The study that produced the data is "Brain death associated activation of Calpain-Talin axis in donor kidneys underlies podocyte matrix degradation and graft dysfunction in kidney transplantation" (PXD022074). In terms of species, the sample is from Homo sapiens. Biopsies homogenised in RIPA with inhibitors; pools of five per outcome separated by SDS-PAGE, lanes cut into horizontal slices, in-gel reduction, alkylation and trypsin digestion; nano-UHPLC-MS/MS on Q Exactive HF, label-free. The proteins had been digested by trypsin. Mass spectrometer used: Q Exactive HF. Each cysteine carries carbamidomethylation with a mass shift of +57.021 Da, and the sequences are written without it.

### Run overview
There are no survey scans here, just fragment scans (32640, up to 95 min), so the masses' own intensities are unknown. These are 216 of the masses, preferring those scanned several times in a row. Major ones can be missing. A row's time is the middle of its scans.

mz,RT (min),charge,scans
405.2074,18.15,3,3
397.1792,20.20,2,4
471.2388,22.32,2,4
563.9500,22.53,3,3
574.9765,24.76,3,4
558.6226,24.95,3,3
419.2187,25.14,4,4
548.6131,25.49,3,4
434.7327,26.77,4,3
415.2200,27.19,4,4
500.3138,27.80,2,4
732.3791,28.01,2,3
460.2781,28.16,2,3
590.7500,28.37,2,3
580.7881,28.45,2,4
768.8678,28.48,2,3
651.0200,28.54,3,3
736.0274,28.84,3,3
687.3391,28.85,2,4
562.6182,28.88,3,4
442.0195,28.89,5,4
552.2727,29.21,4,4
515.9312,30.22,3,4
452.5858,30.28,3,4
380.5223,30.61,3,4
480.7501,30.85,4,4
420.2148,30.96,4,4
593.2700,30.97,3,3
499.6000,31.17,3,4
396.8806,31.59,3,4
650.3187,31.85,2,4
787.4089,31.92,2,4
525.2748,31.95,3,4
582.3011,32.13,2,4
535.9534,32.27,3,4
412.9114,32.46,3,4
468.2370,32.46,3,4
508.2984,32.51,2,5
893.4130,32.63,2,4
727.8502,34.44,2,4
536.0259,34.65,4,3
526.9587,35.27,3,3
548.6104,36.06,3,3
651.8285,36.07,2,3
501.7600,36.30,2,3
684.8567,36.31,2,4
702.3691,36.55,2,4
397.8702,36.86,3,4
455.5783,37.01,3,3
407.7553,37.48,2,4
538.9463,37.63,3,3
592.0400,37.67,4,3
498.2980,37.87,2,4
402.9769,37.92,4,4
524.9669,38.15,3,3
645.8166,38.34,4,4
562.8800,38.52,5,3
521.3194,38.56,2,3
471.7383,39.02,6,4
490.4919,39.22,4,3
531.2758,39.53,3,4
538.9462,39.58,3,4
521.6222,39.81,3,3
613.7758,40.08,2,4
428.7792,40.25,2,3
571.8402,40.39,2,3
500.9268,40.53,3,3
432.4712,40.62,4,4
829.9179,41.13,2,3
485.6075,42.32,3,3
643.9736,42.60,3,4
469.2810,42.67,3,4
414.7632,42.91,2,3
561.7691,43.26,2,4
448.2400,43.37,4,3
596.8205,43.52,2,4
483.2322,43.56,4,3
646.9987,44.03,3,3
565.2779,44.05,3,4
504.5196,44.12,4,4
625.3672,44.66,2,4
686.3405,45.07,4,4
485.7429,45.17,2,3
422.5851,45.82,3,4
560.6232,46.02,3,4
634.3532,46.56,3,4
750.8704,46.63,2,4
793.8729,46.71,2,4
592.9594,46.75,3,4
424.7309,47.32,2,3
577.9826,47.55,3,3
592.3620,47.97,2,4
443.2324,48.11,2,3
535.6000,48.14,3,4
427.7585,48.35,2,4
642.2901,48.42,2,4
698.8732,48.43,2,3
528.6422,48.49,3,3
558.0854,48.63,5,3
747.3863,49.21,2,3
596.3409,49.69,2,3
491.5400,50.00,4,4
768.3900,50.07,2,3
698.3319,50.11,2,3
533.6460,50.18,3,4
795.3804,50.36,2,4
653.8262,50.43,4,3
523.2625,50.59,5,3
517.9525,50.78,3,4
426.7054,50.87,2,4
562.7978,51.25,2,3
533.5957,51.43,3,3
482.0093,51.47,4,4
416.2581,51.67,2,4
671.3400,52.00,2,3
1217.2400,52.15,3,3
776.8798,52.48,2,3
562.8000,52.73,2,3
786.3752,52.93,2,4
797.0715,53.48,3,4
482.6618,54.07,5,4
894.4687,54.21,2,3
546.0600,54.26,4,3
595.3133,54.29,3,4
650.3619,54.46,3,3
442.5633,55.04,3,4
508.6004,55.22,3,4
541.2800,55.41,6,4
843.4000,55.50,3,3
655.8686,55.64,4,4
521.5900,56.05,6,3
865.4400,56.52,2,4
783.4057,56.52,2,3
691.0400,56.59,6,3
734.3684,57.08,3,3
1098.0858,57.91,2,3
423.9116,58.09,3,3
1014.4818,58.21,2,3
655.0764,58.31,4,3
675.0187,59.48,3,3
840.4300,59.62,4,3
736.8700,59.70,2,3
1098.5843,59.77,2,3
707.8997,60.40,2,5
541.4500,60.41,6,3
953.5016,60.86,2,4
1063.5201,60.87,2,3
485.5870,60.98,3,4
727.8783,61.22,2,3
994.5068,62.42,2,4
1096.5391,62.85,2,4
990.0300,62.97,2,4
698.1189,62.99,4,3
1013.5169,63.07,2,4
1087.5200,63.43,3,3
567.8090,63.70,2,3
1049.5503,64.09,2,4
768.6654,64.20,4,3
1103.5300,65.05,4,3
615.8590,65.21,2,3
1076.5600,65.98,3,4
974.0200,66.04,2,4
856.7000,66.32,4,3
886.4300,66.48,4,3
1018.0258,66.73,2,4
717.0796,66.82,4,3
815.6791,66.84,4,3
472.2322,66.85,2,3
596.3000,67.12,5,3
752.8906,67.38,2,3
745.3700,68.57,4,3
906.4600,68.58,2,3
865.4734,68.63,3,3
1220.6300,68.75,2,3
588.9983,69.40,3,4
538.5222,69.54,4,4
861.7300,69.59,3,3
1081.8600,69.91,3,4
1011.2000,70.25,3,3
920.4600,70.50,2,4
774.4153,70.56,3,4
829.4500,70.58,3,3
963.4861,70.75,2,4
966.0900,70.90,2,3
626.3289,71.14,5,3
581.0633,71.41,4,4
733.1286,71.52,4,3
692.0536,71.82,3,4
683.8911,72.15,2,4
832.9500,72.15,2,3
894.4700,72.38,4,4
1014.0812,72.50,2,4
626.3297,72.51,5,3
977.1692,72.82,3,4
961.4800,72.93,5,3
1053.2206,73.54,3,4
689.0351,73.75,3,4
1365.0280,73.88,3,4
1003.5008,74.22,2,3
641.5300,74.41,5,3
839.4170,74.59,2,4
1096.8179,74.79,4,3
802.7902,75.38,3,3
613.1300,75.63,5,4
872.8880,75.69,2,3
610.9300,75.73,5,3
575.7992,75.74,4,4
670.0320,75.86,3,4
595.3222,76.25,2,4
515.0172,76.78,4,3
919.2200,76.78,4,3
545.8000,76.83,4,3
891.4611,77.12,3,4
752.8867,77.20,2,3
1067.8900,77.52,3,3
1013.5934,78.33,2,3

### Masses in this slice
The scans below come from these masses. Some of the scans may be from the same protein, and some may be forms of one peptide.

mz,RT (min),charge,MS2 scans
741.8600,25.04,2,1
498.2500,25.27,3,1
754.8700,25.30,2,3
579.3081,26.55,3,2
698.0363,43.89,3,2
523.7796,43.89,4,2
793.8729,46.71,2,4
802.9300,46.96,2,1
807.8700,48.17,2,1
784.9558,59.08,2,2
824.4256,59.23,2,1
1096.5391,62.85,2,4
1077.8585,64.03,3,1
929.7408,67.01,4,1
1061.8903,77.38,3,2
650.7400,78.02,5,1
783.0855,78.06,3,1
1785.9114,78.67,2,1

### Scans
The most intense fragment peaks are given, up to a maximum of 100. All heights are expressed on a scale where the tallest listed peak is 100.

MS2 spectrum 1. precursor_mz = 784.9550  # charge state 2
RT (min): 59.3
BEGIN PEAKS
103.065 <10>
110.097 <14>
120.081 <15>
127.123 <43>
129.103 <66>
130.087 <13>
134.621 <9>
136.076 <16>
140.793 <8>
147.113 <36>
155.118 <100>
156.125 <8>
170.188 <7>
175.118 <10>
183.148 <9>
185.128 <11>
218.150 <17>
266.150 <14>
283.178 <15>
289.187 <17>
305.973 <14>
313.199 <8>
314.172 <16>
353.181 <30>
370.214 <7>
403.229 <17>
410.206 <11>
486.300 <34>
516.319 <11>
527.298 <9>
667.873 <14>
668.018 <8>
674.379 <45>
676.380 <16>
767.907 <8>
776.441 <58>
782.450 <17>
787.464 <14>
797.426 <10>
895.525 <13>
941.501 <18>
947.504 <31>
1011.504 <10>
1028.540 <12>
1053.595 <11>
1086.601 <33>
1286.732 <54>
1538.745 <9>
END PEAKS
Fragment matches: 155.118 b(1), 129.103 y(1)-18, 776.441 prec-17(2+), 1286.732 y(13), 674.379 y(7), 127.123 a(1), 147.113 y(1), 1086.601 y(11), 353.181 b(3)-17, 289.187 y(3), 218.150 y(2), 403.229 y(4), 782.450 b(7), 676.380 b(13)(2+), 283.178 b(2), 787.464 y(8), 667.873 b(13)-17(2+), 266.150 b(2)-17, 130.087 y(1)-17, 895.525 b(8), 516.319 y(5), 1053.595 b(10), 527.298 b(10)(2+), 370.214 b(3)
Potential peptides: {"(+26)-KQSLGELIGTLNAAK": 0.85, "something unlisted": 0.15}
From: Triosephosphate isomerase (TPI1, P60174)

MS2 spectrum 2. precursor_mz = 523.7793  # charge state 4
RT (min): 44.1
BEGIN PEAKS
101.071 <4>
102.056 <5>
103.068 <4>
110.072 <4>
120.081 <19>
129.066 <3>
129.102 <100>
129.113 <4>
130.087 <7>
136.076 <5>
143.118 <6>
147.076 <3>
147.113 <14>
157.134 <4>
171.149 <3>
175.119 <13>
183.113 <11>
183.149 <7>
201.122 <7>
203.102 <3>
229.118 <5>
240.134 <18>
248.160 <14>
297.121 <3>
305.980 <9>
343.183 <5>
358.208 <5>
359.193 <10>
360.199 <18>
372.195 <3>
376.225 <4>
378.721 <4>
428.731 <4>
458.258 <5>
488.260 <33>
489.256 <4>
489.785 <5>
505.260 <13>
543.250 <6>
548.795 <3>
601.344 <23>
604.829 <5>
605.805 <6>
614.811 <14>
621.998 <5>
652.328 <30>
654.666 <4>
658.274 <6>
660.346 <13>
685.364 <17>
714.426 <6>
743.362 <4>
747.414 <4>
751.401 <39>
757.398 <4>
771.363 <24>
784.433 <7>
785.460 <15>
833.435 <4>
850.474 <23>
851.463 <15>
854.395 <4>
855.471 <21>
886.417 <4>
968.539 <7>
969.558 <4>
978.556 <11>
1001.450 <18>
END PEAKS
Fragment matches: 129.102 y(1)-18, 751.401 y(6), 652.328 y(5), 771.363 b(7), 850.474 y(7), 120.081 Imm-F, 248.160 y(2), 147.113 y(1), 660.346 y(17)(3+), 505.260 y(4), 978.556 y(8), 359.193 y(3)-17, 201.122 a(2), 130.087 y(1)-17, 102.056 Imm-E, 621.998 y(16)(3+), 604.829 y(10)(2+), 489.785 y(8)(2+), 458.258 int(TEKV), 229.118 b(2), 358.208 y(3)-18, 101.071 Imm-Q, 129.113 Imm-R, 376.225 y(3), 833.435 y(7)-17
Potential peptides: {"LDEREAGITEKVVFEQTK": 0.99}
From: Triosephosphate isomerase (TPI1, P60174)
Apparently also in the isolation window: LSRQEAVALLQGQR, 3+, precursor 523.64. Ions: 175.119 y(1), 360.199 y(3), 488.260 y(4), 601.344 y(5), 685.364 b(6), 714.426 y(6), 784.433 b(7), 785.460 y(7), 855.471 b(8)

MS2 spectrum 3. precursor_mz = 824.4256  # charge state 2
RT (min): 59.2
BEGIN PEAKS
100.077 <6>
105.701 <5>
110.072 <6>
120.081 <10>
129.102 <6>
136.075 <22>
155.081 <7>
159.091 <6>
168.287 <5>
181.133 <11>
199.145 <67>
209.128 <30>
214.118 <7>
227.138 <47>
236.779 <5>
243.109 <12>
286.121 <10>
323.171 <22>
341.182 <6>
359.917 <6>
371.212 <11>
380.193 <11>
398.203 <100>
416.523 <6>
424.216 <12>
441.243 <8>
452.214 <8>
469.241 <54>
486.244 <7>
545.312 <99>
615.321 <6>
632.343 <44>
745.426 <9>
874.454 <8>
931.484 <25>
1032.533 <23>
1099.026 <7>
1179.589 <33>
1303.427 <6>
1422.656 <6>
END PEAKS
Fragment matches: 398.203 b(4), 545.312 y(5), 199.145 a(2), 469.241 b(5), 227.138 b(2), 632.343 y(6), 1179.589 y(11), 209.128 b(2)-18, 931.484 y(9), 1032.533 y(10), 323.171 b(3)-18, 243.109 int(NGA), 380.193 b(4)-18, 120.081 Imm-F, 286.121 int(PGM), 745.426 y(7), 874.454 y(8), 452.214 b(5)-17, 441.243 a(5), 155.081 int(PG), 341.182 b(3), 129.102 y(1)-18, 615.321 y(6)-17
Potential peptides: {"(+26)-VTNGAFTGEISPGMIK": 0.90}
From: Triosephosphate isomerase (TPI1, P60174)

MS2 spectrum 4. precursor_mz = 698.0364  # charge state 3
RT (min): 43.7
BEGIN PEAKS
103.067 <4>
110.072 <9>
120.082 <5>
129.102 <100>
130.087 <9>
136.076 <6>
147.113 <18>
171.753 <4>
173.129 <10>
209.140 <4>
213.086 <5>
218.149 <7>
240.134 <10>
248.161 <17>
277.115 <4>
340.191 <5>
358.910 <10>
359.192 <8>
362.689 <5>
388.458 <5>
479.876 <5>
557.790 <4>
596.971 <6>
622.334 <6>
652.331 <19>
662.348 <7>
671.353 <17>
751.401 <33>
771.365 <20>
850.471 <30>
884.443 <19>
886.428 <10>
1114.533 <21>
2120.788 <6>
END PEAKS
The same neutral mass as scan 2, at another charge and at about the same time. Recurring here: scan 2's b(7), y(1), y(2), y(5), y(6) and y(7).
Fragment matches: 129.102 y(1)-18, 751.401 y(6), 850.471 y(7), 1114.533 b(10), 771.365 b(7), 652.331 y(5), 884.443 b(8), 147.113 y(1), 671.353 b(12)(2+), 248.161 y(2), 130.087 y(1)-17, 359.192 y(3)-17, 662.348 b(12)-18(2+), 120.082 Imm-F
Potential peptides: {"LDEREAGITEKVVFEQTK": 0.90}
From: Triosephosphate isomerase (TPI1, P60174)

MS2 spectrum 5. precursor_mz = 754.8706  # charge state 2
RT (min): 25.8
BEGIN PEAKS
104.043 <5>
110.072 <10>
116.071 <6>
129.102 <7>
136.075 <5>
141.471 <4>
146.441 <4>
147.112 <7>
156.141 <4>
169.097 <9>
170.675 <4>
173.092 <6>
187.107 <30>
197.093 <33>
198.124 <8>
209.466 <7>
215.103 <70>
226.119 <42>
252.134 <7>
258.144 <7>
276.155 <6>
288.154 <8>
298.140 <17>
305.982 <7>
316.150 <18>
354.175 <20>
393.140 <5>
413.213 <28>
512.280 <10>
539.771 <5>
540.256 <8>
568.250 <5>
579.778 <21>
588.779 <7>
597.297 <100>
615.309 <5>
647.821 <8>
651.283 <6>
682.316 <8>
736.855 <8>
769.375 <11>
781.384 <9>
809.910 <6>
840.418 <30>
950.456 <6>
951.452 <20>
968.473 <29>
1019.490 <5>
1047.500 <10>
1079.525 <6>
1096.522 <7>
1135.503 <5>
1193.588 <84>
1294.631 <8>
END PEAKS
Fragment matches: 597.297 y(10)(2+), 1193.588 y(10), 215.103 b(2), 226.119 int(PQ), 197.093 b(2)-18, 187.107 a(2), 840.418 y(7), 968.473 y(8), 413.213 y(3), 951.452 y(8)-17, 354.175 int(PQQ), 316.150 b(3), 298.140 b(3)-18, 769.375 y(6), 110.072 Imm-H, 512.280 y(4), 682.316 int(PQQAQE), 647.821 y(11)(2+), 288.154 a(3), 198.124 int(PQ-28), 1294.631 y(11), 540.256 y(9)-17(2+), 129.102 y(1)-18, 147.112 y(1), 588.779 y(10)-17(2+), 258.144 y(2)-18, 1096.522 b(10), 173.092 int(AT), 276.155 y(2), 116.071 a(1)
Potential peptides: {"(ac)-TATPQQAQEVHEK": 0.85, "something unlisted": 0.15}
From: Triosephosphate isomerase (TPI1, P60174)

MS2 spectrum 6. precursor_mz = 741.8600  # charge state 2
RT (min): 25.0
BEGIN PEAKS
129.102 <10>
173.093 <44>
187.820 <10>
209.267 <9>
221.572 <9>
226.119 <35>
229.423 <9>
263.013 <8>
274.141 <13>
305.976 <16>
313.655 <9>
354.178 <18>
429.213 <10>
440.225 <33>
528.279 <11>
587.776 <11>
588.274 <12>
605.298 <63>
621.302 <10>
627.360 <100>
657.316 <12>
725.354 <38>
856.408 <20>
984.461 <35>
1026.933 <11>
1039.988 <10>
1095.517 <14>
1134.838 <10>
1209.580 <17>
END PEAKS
Fragment matches: 605.298 y(10)(2+), 173.093 b(2), 984.461 y(8), 856.408 y(7), 354.178 int(PQQ), 1209.580 y(10), 1095.517 y(9)-17, 274.141 b(3), 657.316 y(5), 528.279 y(4), 129.102 y(1)-18, 429.213 y(3)
Potential peptides: {"TATPQQAQEVH(ox)EK": 0.70, "something unlisted": 0.30}
From: Triosephosphate isomerase (TPI1, P60174), if the peptide is right

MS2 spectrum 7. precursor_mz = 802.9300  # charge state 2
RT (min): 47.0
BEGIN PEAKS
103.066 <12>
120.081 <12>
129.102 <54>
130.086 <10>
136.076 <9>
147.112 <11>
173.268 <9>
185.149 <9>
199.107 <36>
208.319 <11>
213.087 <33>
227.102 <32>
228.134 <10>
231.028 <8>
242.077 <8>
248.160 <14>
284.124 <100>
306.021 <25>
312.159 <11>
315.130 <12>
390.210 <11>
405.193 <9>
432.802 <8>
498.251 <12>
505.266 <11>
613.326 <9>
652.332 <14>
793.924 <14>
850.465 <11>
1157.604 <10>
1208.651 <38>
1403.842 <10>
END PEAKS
Against scan 4, the neutral mass is about 487.24 Da lighter. Recurring here: that scan's y(1), y(2), y(5) and y(7). Shifted by that mass: that scan's b(7) to 284.124 (b(3) here).
Fragment matches: 284.124 b(3), 129.102 y(1)-18, 1208.651 y(10), 199.107 a(2), 227.102 b(2), 793.924 prec-18(2+), 652.332 y(5), 248.160 y(2), 498.251 b(5), 120.081 Imm-F, 147.112 y(1), 505.266 y(4), 850.465 y(7), 130.086 y(1)-17
Potential peptides: {"(+26)-EAGITEKVVFEQTK": 0.90}
From: Triosephosphate isomerase (TPI1, P60174)

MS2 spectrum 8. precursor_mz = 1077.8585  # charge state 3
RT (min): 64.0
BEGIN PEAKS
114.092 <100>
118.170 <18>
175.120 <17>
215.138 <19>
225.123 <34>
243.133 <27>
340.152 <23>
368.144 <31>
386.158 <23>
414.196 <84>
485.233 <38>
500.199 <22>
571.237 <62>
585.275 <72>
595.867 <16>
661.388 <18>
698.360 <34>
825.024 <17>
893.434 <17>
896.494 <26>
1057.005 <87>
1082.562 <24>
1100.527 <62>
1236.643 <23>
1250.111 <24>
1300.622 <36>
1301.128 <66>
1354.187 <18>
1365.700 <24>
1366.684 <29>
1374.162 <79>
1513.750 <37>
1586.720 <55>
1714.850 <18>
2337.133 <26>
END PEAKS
Fragment matches: 114.092 a(1), 1057.005 y(19)(2+), 414.196 b(4), 1374.162 y(25)(2+), 585.275 y(5), 1301.128 y(24)(2+) 13C, 1100.527 y(20)(2+), 1586.720 y(14), 485.233 b(5), 1300.622 y(24)(2+), 698.360 y(6), 225.123 b(2)-18, 243.133 b(2), 896.494 y(8), 1082.562 y(9), 1250.111 y(23)(2+), 340.152 b(3)-17, 1236.643 y(11)-18, 215.138 a(2), 1714.850 y(15), 175.120 y(1)
Potential peptides: {"(ac)-VTNGAFTGEISPGMIKDCGATWVVLGHSER": 0.40, "something unlisted": 0.60}
From: Triosephosphate isomerase (TPI1, P60174), if the peptide is right

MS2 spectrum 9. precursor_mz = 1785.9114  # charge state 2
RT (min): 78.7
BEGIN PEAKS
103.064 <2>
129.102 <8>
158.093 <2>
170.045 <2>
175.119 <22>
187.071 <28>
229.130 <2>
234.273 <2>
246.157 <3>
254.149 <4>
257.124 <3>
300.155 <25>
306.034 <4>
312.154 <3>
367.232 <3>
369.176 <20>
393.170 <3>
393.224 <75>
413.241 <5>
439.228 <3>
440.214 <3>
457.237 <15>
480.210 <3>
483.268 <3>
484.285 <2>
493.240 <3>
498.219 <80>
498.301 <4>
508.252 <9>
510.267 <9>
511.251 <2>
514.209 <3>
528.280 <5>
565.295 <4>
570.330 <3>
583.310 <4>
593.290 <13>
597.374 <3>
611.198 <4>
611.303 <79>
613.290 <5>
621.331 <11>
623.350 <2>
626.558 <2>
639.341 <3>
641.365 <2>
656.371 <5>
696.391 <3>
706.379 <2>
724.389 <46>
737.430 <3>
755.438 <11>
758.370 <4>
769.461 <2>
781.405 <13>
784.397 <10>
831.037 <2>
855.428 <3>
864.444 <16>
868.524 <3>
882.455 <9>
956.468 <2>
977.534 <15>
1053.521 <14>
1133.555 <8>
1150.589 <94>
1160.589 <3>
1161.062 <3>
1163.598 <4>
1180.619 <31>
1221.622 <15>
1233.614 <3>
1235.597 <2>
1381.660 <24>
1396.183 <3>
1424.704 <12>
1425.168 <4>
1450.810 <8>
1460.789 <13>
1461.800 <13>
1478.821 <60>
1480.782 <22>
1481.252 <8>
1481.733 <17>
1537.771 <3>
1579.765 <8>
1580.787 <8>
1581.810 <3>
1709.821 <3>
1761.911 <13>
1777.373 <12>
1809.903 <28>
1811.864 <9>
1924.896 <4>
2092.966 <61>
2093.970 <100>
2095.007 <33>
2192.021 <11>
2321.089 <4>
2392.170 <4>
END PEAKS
Fragment matches: 2093.970 y(19) 13C, 1150.589 y(10), 498.219 b(5), 611.303 b(6), 393.224 y(3), 2092.966 y(19), 1478.821 b(15), 724.389 b(7), 1180.619 b(12), 1809.903 y(16), 187.071 int(GE), 300.155 int(LGE), 1381.660 y(12), 175.119 y(1), 1480.782 y(28)(2+), 369.176 b(4), 864.444 b(9)-18, 1221.622 y(11), 977.534 b(10)-18, 1053.521 y(9), 1461.800 b(15)-17, 1460.789 b(15)-18, 1761.911 b(18), 593.290 b(6)-18, 781.405 b(8), 1777.373 prec-17(2+), 621.331 y(5), 784.397 y(6), 882.455 b(9), 508.252 y(4), 1579.765 y(14), 1580.787 b(31)-18(2+), 1133.555 y(10)-17, 413.241 int(LGEL), 1163.598 b(12)-17, 583.310 a(6), 1924.896 y(17), 696.391 a(7), 312.154 b(3), 1160.589 y(21)(2+), 257.124 int(NAA), 855.428 y(7), 480.210 b(5)-18, 246.157 y(2), 158.093 y(1)-17, 706.379 b(7)-18, 956.468 y(8), 229.130 y(2)-17
Potential peptides: {"(pyro)-QSLGELIGTLNAAKVPADTEVVCAPPTAYIDFAR": 0.99}
From: Triosephosphate isomerase (TPI1, P60174)

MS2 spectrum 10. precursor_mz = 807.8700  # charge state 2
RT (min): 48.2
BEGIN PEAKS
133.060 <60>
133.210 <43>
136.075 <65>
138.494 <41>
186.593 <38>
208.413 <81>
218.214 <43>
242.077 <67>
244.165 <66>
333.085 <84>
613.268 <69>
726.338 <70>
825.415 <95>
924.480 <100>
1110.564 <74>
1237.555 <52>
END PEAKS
Fragment matches: 924.480 y(8), 825.415 y(7), 333.085 b(3), 1110.564 y(9), 613.268 y(5)
Potential peptides: {"DCGATWVVLGHS(fo)ER": 0.35, "something unlisted": 0.65}
From: Triosephosphate isomerase (TPI1, P60174), if the peptide is right

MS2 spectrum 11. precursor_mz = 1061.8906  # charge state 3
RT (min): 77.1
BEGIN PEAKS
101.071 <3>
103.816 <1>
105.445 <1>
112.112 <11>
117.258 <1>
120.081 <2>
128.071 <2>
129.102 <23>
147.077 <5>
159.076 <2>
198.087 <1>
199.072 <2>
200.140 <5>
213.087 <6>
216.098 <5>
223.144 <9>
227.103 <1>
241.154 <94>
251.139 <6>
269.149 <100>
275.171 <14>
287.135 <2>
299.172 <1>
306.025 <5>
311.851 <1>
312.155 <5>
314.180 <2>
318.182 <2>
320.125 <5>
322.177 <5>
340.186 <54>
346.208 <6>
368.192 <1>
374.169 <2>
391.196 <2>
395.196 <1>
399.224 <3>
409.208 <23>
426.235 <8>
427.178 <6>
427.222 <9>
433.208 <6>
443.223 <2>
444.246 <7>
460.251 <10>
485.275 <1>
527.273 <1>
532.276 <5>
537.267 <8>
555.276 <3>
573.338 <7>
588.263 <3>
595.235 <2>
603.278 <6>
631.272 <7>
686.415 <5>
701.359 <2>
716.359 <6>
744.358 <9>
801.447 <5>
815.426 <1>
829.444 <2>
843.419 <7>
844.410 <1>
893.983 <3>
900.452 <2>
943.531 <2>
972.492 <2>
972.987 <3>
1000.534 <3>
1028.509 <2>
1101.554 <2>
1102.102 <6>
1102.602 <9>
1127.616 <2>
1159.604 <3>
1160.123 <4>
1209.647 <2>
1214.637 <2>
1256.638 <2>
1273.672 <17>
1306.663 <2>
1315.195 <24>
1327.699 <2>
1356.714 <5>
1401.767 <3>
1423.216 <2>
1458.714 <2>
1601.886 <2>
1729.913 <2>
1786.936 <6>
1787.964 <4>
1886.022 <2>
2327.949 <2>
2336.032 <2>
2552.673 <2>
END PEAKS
Fragment matches: 269.149 b(2), 241.154 a(2), 340.186 b(3), 1315.195 y(25)(2+), 409.208 b(4)-18, 1273.672 y(11), 275.171 y(2), 460.251 y(4), 1102.602 y(21)(2+) 13C, 427.222 b(4), 537.267 b(5)-18, 573.338 y(5), 631.272 int(PDVDGF), 1786.936 y(17), 251.139 b(2)-18, 1102.102 y(21)(2+), 213.087 int(PD), 346.208 y(3), 433.208 int(DGFL), 801.447 y(7), 312.155 int(PDV), 686.415 y(6), 322.177 b(3)-18, 320.125 int(DGF), 147.077 y(1), 216.098 int(SQ), 200.140 int(AK), 399.224 a(4), 555.276 b(5), 101.071 Imm-Q, 588.263 int(PEFVD), 893.983 y(17)(2+), 1159.604 y(22)(2+), 1401.767 y(12), 1306.663 y(25)-17(2+), 318.182 int(GFL), 374.169 int(PEF), 314.180 int(NAK), 120.081 Imm-F, 1601.886 y(14), 159.076 int(AS), 287.135 int(ASQ), 1886.022 y(18), 943.531 y(18)(2+), 443.223 y(4)-17, 1256.638 y(11)-17, 128.071 a(1), 299.172 int(INA), 227.103 int(PE), 198.087 int(SQ-18)
Potential peptides: {"(+26)-ELASQPDVDGFLVGGASLKPEFVDIINAKQ": 0.85, "something unlisted": 0.15}
From: Triosephosphate isomerase (TPI1, P60174)

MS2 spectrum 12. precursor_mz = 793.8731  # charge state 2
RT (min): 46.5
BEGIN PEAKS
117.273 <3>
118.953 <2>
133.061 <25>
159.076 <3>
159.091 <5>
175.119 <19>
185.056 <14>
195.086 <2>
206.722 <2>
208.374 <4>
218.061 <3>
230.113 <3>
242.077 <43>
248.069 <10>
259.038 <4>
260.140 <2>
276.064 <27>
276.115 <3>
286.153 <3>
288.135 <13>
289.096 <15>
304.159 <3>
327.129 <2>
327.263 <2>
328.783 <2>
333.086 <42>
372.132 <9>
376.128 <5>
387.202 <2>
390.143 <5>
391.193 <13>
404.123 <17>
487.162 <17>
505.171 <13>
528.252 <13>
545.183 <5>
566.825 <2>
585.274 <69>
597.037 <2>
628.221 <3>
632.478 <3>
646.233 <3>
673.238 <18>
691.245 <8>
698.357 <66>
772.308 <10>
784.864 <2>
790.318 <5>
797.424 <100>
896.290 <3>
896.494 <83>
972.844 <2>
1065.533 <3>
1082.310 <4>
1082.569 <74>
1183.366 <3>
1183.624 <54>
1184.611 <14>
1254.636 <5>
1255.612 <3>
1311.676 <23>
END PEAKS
Fragment matches: 797.424 y(7), 896.494 y(8), 1082.569 y(9), 585.274 y(5), 698.357 y(6), 1183.624 y(10), 333.086 b(3), 276.064 b(2), 1311.676 y(12), 175.119 y(1), 673.238 b(6)-18, 404.123 b(4), 487.162 b(5)-18, 289.096 int(CGA), 505.171 b(5), 391.193 y(3), 528.252 y(4), 288.135 int(TW), 772.308 b(7)-18, 248.069 a(2), 691.245 b(6), 376.128 a(4), 790.318 b(7), 390.143 int(CGAT), 159.091 Imm-W, 304.159 y(2), 230.113 int(GAT), 218.061 int(CG), 286.153 y(2)-18, 784.864 prec-18(2+), 260.140 int(TW-28), 387.202 int(TWV), 195.086 int(GH)
Potential peptides: {"DCGATWVVLGHSER": 0.99}
From: Triosephosphate isomerase (TPI1, P60174)

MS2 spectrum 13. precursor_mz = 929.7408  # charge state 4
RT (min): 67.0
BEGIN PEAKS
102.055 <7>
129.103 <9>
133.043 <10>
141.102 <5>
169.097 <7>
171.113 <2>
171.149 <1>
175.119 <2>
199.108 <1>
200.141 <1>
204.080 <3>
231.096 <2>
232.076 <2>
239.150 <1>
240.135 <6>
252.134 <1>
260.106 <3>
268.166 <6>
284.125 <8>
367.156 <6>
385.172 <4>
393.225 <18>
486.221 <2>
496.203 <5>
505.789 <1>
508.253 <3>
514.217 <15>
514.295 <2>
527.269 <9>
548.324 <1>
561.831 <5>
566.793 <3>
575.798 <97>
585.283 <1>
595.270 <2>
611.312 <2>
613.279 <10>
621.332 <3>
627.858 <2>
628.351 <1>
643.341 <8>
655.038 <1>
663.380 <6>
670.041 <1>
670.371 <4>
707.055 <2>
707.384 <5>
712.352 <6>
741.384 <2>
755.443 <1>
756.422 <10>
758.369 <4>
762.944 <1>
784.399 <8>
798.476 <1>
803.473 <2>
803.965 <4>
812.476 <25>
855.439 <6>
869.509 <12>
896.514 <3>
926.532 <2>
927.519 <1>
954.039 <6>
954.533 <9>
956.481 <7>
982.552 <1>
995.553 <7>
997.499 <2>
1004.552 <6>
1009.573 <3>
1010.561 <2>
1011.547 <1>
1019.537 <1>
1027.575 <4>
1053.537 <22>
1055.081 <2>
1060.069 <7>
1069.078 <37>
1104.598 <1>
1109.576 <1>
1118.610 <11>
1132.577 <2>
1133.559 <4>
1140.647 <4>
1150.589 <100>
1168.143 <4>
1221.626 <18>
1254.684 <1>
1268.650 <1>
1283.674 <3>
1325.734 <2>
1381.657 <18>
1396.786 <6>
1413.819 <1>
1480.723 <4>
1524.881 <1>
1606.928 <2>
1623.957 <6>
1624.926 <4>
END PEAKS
Against scan 9, this peptide measures about 145.13 Da heavier. The peaks in common include scan 9's y(5), y(6), y(7), y(8), y(9), y(10), y(11) and y(12). Moved by the same mass: that scan's b(4) to 514.295 (b(5) here), b(5) to 643.341 (b(6) here), b(6) to 756.422 (b(7) here), b(7) to 869.509 (b(8) here), b(8) to 926.532 (b(9) here).
Fragment matches: 1150.589 y(10), 575.798 y(10)(2+), 1069.078 b(21)(2+), 812.476 b(16)(2+), 1053.537 y(9), 1381.657 y(12), 1221.626 y(11), 393.225 y(3), 514.217 int(PADTE), 869.509 b(8), 1118.610 b(22)(2+), 756.422 b(7), 133.043 Imm-C(cam), 613.279 int(PADTEV), 527.269 y(9)(2+), 954.533 b(19)(2+) 13C, 284.125 int(PAD), 643.341 b(6), 784.399 y(6), 169.097 int(PA), 995.553 b(20)-18(2+), 102.055 Imm-E, 1060.069 b(21)-18(2+), 956.481 y(8), 268.166 int(VPA), 855.439 y(7), 240.135 b(2)-17, 954.039 b(19)(2+), 663.380 b(13)(2+), 1396.786 b(14), 1623.957 b(16), 1004.552 b(20)(2+), 561.831 b(11)-18(2+), 141.102 int(PA-28), 1168.143 b(23)(2+), 1027.575 b(10), 1480.723 y(13), 1133.559 y(10)-17, 1140.647 b(11), 385.172 int(PADT), 803.965 b(16)-17(2+), 204.080 int(CA-28), 621.332 y(5), 566.793 y(10)-18(2+), 1009.573 b(10)-18, 1283.674 b(25)(2+), 896.514 b(18)(2+), 260.106 int(VC), 508.253 y(4), 231.096 int(TE), 514.295 b(5), 1010.561 b(10)-17, 627.858 b(12)(2+), 232.076 int(CA), 175.119 y(1), 1132.577 y(10)-18, 1606.928 b(16)-17, 926.532 b(9), 803.473 b(16)-18(2+), 1325.734 b(13), 611.312 y(11)(2+), 171.113 int(LG), 505.789 b(10)-17(2+), 1254.684 b(12), 199.108 int(PT), 1524.881 b(15), 762.944 b(15)(2+), 239.150 b(2)-18, 670.041 b(20)(3+), 200.141 int(AK)
Potential peptides: {"KQSLGELIGTLNAAKVPADTEVVCAPPTAYIDFAR": 0.99}
From: Triosephosphate isomerase (TPI1, P60174)

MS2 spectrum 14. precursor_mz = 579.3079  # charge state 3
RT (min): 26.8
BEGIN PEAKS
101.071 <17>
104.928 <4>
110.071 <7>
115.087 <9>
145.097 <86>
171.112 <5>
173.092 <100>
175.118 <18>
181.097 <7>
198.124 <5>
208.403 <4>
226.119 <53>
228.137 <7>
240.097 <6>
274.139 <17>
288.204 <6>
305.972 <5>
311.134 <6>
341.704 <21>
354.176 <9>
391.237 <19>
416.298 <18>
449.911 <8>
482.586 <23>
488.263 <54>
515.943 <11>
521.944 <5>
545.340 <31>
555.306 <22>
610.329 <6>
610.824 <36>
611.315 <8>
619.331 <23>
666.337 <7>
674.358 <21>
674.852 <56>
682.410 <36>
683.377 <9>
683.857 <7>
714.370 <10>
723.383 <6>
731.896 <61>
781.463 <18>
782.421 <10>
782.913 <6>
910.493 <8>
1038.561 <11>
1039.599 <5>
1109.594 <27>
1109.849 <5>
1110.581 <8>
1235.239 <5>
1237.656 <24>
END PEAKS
Fragment matches: 173.092 b(2), 145.097 a(2), 731.896 y(12)(2+), 674.852 y(11)-17(2+), 488.263 y(12)(3+), 226.119 int(PQ), 610.824 y(10)-17(2+), 682.410 y(5), 545.340 y(4), 1109.594 y(9), 1237.656 y(10), 619.331 y(10)(2+), 555.306 y(9)(2+), 341.704 y(5)(2+), 674.358 y(11)-18(2+), 391.237 y(6)(2+), 175.118 y(1), 416.298 y(3), 781.463 y(6), 101.071 Imm-Q, 274.139 b(3), 1038.561 y(8), 782.421 y(13)(2+), 354.176 int(PQQ), 683.377 y(11)(2+), 910.493 y(7), 110.071 Imm-H, 723.383 y(12)-17(2+), 610.329 y(10)-18(2+), 288.204 y(2), 198.124 int(PQ-28), 521.944 y(13)(3+)
Potential peptides: {"TATPQQAQEVHEKLR": 0.99}
From: Triosephosphate isomerase (TPI1, P60174)

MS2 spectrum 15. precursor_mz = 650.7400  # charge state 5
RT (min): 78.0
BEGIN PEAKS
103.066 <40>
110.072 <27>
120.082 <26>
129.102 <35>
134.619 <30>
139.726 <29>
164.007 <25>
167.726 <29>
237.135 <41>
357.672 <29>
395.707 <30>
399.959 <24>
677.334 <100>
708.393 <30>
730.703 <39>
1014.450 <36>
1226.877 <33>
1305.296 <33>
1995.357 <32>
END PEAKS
Fragment matches: 677.334 y(6), 237.135 b(2), 1014.450 b(9), 129.102 y(1)-18, 395.707 y(7)(2+), 110.072 Imm-H, 120.082 Imm-F
Potential peptides: {"HVFGESDELIGQKVAHALAEGLGVIACIGEK isolated at M+2": 0.50, "HVFGESDELIGQ(deam)KVAHALAEGLGVIACIGEK isolated at M+1": 0.10, "something unlisted": 0.40}
From: Triosephosphate isomerase (TPI1, P60174), if the peptide is right

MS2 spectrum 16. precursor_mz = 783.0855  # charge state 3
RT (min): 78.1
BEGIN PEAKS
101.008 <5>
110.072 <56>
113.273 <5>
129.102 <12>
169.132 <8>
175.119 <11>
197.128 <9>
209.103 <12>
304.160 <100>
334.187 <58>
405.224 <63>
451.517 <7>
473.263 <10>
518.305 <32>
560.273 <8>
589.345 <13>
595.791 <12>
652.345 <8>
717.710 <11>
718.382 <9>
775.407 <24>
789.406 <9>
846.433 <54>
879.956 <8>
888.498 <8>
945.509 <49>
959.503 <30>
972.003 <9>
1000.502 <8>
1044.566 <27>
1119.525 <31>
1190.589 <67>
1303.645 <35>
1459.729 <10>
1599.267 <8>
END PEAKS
Fragment matches: 304.160 y(2), 1190.589 y(10), 405.224 b(4), 334.187 b(3), 110.072 Imm-H, 846.433 y(7), 945.509 b(10), 1303.645 y(11), 518.305 b(5), 1119.525 y(9), 959.503 y(8), 1044.566 b(11), 775.407 b(8), 589.345 b(6), 209.103 int(AH), 595.791 y(10)(2+), 717.710 y(20)(3+), 175.119 y(1), 1459.729 y(13), 473.263 b(10)(2+), 197.128 b(2), 972.003 y(18)(2+), 789.406 y(6), 718.382 b(7), 652.345 y(11)(2+), 169.132 a(2), 560.273 y(9)(2+), 879.956 y(16)(2+), 888.498 b(9)
Potential peptides: {"(+26)-VAHALAEGLGVIACIGEKLDER": 0.90}
From: Triosephosphate isomerase (TPI1, P60174)

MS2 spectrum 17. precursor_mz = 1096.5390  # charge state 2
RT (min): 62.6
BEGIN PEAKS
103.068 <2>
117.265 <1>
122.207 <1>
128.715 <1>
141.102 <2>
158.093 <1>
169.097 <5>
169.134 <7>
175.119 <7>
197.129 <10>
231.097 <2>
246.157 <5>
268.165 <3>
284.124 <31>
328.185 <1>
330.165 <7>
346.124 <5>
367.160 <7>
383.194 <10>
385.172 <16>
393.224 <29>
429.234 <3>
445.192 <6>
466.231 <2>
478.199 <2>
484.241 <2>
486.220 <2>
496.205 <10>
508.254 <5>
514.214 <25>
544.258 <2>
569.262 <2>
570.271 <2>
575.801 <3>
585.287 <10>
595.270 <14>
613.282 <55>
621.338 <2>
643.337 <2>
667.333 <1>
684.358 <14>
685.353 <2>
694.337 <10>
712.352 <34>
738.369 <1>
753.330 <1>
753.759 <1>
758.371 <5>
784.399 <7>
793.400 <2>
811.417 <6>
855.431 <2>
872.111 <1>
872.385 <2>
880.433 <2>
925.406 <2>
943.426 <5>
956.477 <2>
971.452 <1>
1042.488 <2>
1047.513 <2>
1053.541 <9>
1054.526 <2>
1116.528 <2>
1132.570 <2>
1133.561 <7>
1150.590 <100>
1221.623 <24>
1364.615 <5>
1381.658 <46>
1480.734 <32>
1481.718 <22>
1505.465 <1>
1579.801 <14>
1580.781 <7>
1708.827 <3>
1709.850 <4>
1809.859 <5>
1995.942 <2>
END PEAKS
Against scan 13, the neutral mass is about 1523.87 Da lighter. The peaks in common include scan 13's y(7), y(8), y(9), y(10), y(10)(2+), y(11), y(12) and y(13).
Fragment matches: 1150.590 y(10), 613.282 b(6), 1381.658 y(12), 712.352 b(7), 1480.734 y(13), 284.124 int(PAD), 393.224 y(3), 514.214 int(PADTE), 1221.623 y(11), 385.172 int(PADT), 1579.801 y(14), 595.270 b(6)-18, 684.358 a(7), 694.337 b(7)-18, 585.287 a(6), 197.129 b(2), 383.194 b(4), 1053.541 y(9), 784.399 y(6), 1133.561 y(10)-17, 175.119 y(1), 330.165 int(TEV), 169.134 a(2), 445.192 int(DTEV), 811.417 b(8), 1809.859 y(16), 508.254 y(4), 246.157 y(2), 1364.615 y(12)-17, 346.124 int(DTE), 169.097 int(PA), 268.165 b(3), 429.234 int(TEVV), 575.801 y(10)(2+), 1708.827 y(15), 231.097 int(TE), 855.431 y(7), 1042.488 b(10), 956.477 y(8), 484.241 b(5), 1995.942 y(18), 1132.570 y(10)-18, 621.338 y(5), 793.400 b(8)-18, 466.231 b(5)-18, 141.102 int(PA-28), 971.452 b(9), 158.093 y(1)-17, 328.185 int(EVV)
Potential peptides: {"VPADTEVVCAPPTAYIDFAR": 0.99}
From: Triosephosphate isomerase (TPI1, P60174)

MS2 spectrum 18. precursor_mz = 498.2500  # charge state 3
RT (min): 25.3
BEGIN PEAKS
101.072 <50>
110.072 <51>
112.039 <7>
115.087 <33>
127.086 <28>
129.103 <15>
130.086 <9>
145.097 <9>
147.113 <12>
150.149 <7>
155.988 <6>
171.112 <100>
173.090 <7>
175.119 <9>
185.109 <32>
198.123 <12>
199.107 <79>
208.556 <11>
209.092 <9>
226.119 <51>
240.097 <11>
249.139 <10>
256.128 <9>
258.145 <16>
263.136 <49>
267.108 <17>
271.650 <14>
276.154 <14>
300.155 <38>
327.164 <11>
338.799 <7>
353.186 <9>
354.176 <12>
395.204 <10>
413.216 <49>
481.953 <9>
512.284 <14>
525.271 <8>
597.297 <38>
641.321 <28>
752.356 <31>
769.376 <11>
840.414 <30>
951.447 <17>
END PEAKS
Against scan 5, the neutral mass is about 16.00 Da lighter. The peaks in common include that scan's y(1), y(2), y(3), y(4), y(6), y(7) and y(10)(2+). Shifted by that mass: scan 5's b(2) to 199.107, b(3) to 300.155.
Fragment matches: 171.112 a(2), 199.107 b(2), 110.072 Imm-H, 226.119 int(PQ), 101.072 Imm-Q, 413.216 y(3), 300.155 b(3), 597.297 y(10)(2+), 752.356 y(6)-17, 840.414 y(7), 641.321 y(5), 951.447 y(8)-17, 267.108 int(HE), 258.145 y(2)-18, 129.103 y(1)-18, 512.284 y(4), 276.154 y(2), 354.176 int(PQQ), 147.113 y(1), 198.123 int(PQ-28), 769.376 y(6), 327.164 int(TPQ), 395.204 y(3)-18, 145.097 int(AT-28), 130.086 y(1)-17, 525.271 b(5), 173.090 int(AT)
Potential peptides: {"(+26)-TATPQQAQEVHEK": 0.85, "something unlisted": 0.15}
From: Triosephosphate isomerase (TPI1, P60174)

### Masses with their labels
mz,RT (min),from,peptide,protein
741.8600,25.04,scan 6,TATPQQAQEVH(ox)EK (uncertain),"TPI1, if the peptide is right"
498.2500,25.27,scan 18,(+26)-TATPQQAQEVHEK,TPI1
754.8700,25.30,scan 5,(ac)-TATPQQAQEVHEK,TPI1
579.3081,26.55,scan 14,TATPQQAQEVHEKLR,TPI1
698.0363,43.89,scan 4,LDEREAGITEKVVFEQTK,TPI1
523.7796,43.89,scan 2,LDEREAGITEKVVFEQTK,TPI1
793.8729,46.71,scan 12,DCGATWVVLGHSER,TPI1
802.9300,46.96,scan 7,(+26)-EAGITEKVVFEQTK,TPI1
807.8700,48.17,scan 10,DCGATWVVLGHS(fo)ER (only a guess),"TPI1, if the peptide is right"
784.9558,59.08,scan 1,(+26)-KQSLGELIGTLNAAK,TPI1
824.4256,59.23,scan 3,(+26)-VTNGAFTGEISPGMIK,TPI1
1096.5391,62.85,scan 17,VPADTEVVCAPPTAYIDFAR,TPI1
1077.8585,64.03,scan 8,(ac)-VTNGAFTGEISPGMIKDCGATWVVLGHSER (only a guess),"TPI1, if the peptide is right"
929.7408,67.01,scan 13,KQSLGELIGTLNAAKVPADTEVVCAPPTAYIDFAR,TPI1
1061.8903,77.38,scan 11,(+26)-ELASQPDVDGFLVGGASLKPEFVDIINAKQ,TPI1
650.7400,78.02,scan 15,HVFGESDELIGQKVAHALAEGLGVIACIGEK isolated at M+2 (only a guess),"TPI1, if the peptide is right"
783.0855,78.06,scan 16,(+26)-VAHALAEGLGVIACIGEKLDER,TPI1
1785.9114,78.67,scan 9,(pyro)-QSLGELIGTLNAAKVPADTEVVCAPPTAYIDFAR,TPI1

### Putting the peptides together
- Scans 1, 2, 3, 4, 5, 7, 9, 11, 12, 13, 14, 16, 17 and 18: 12 peptides of Triosephosphate isomerase (TPI1, P60174). These scans cover residues 19-53, 70-99, 114-149, 176-190 and 220-249 of its 249 residues. Scans 6, 8, 10 and 15 may belong here too.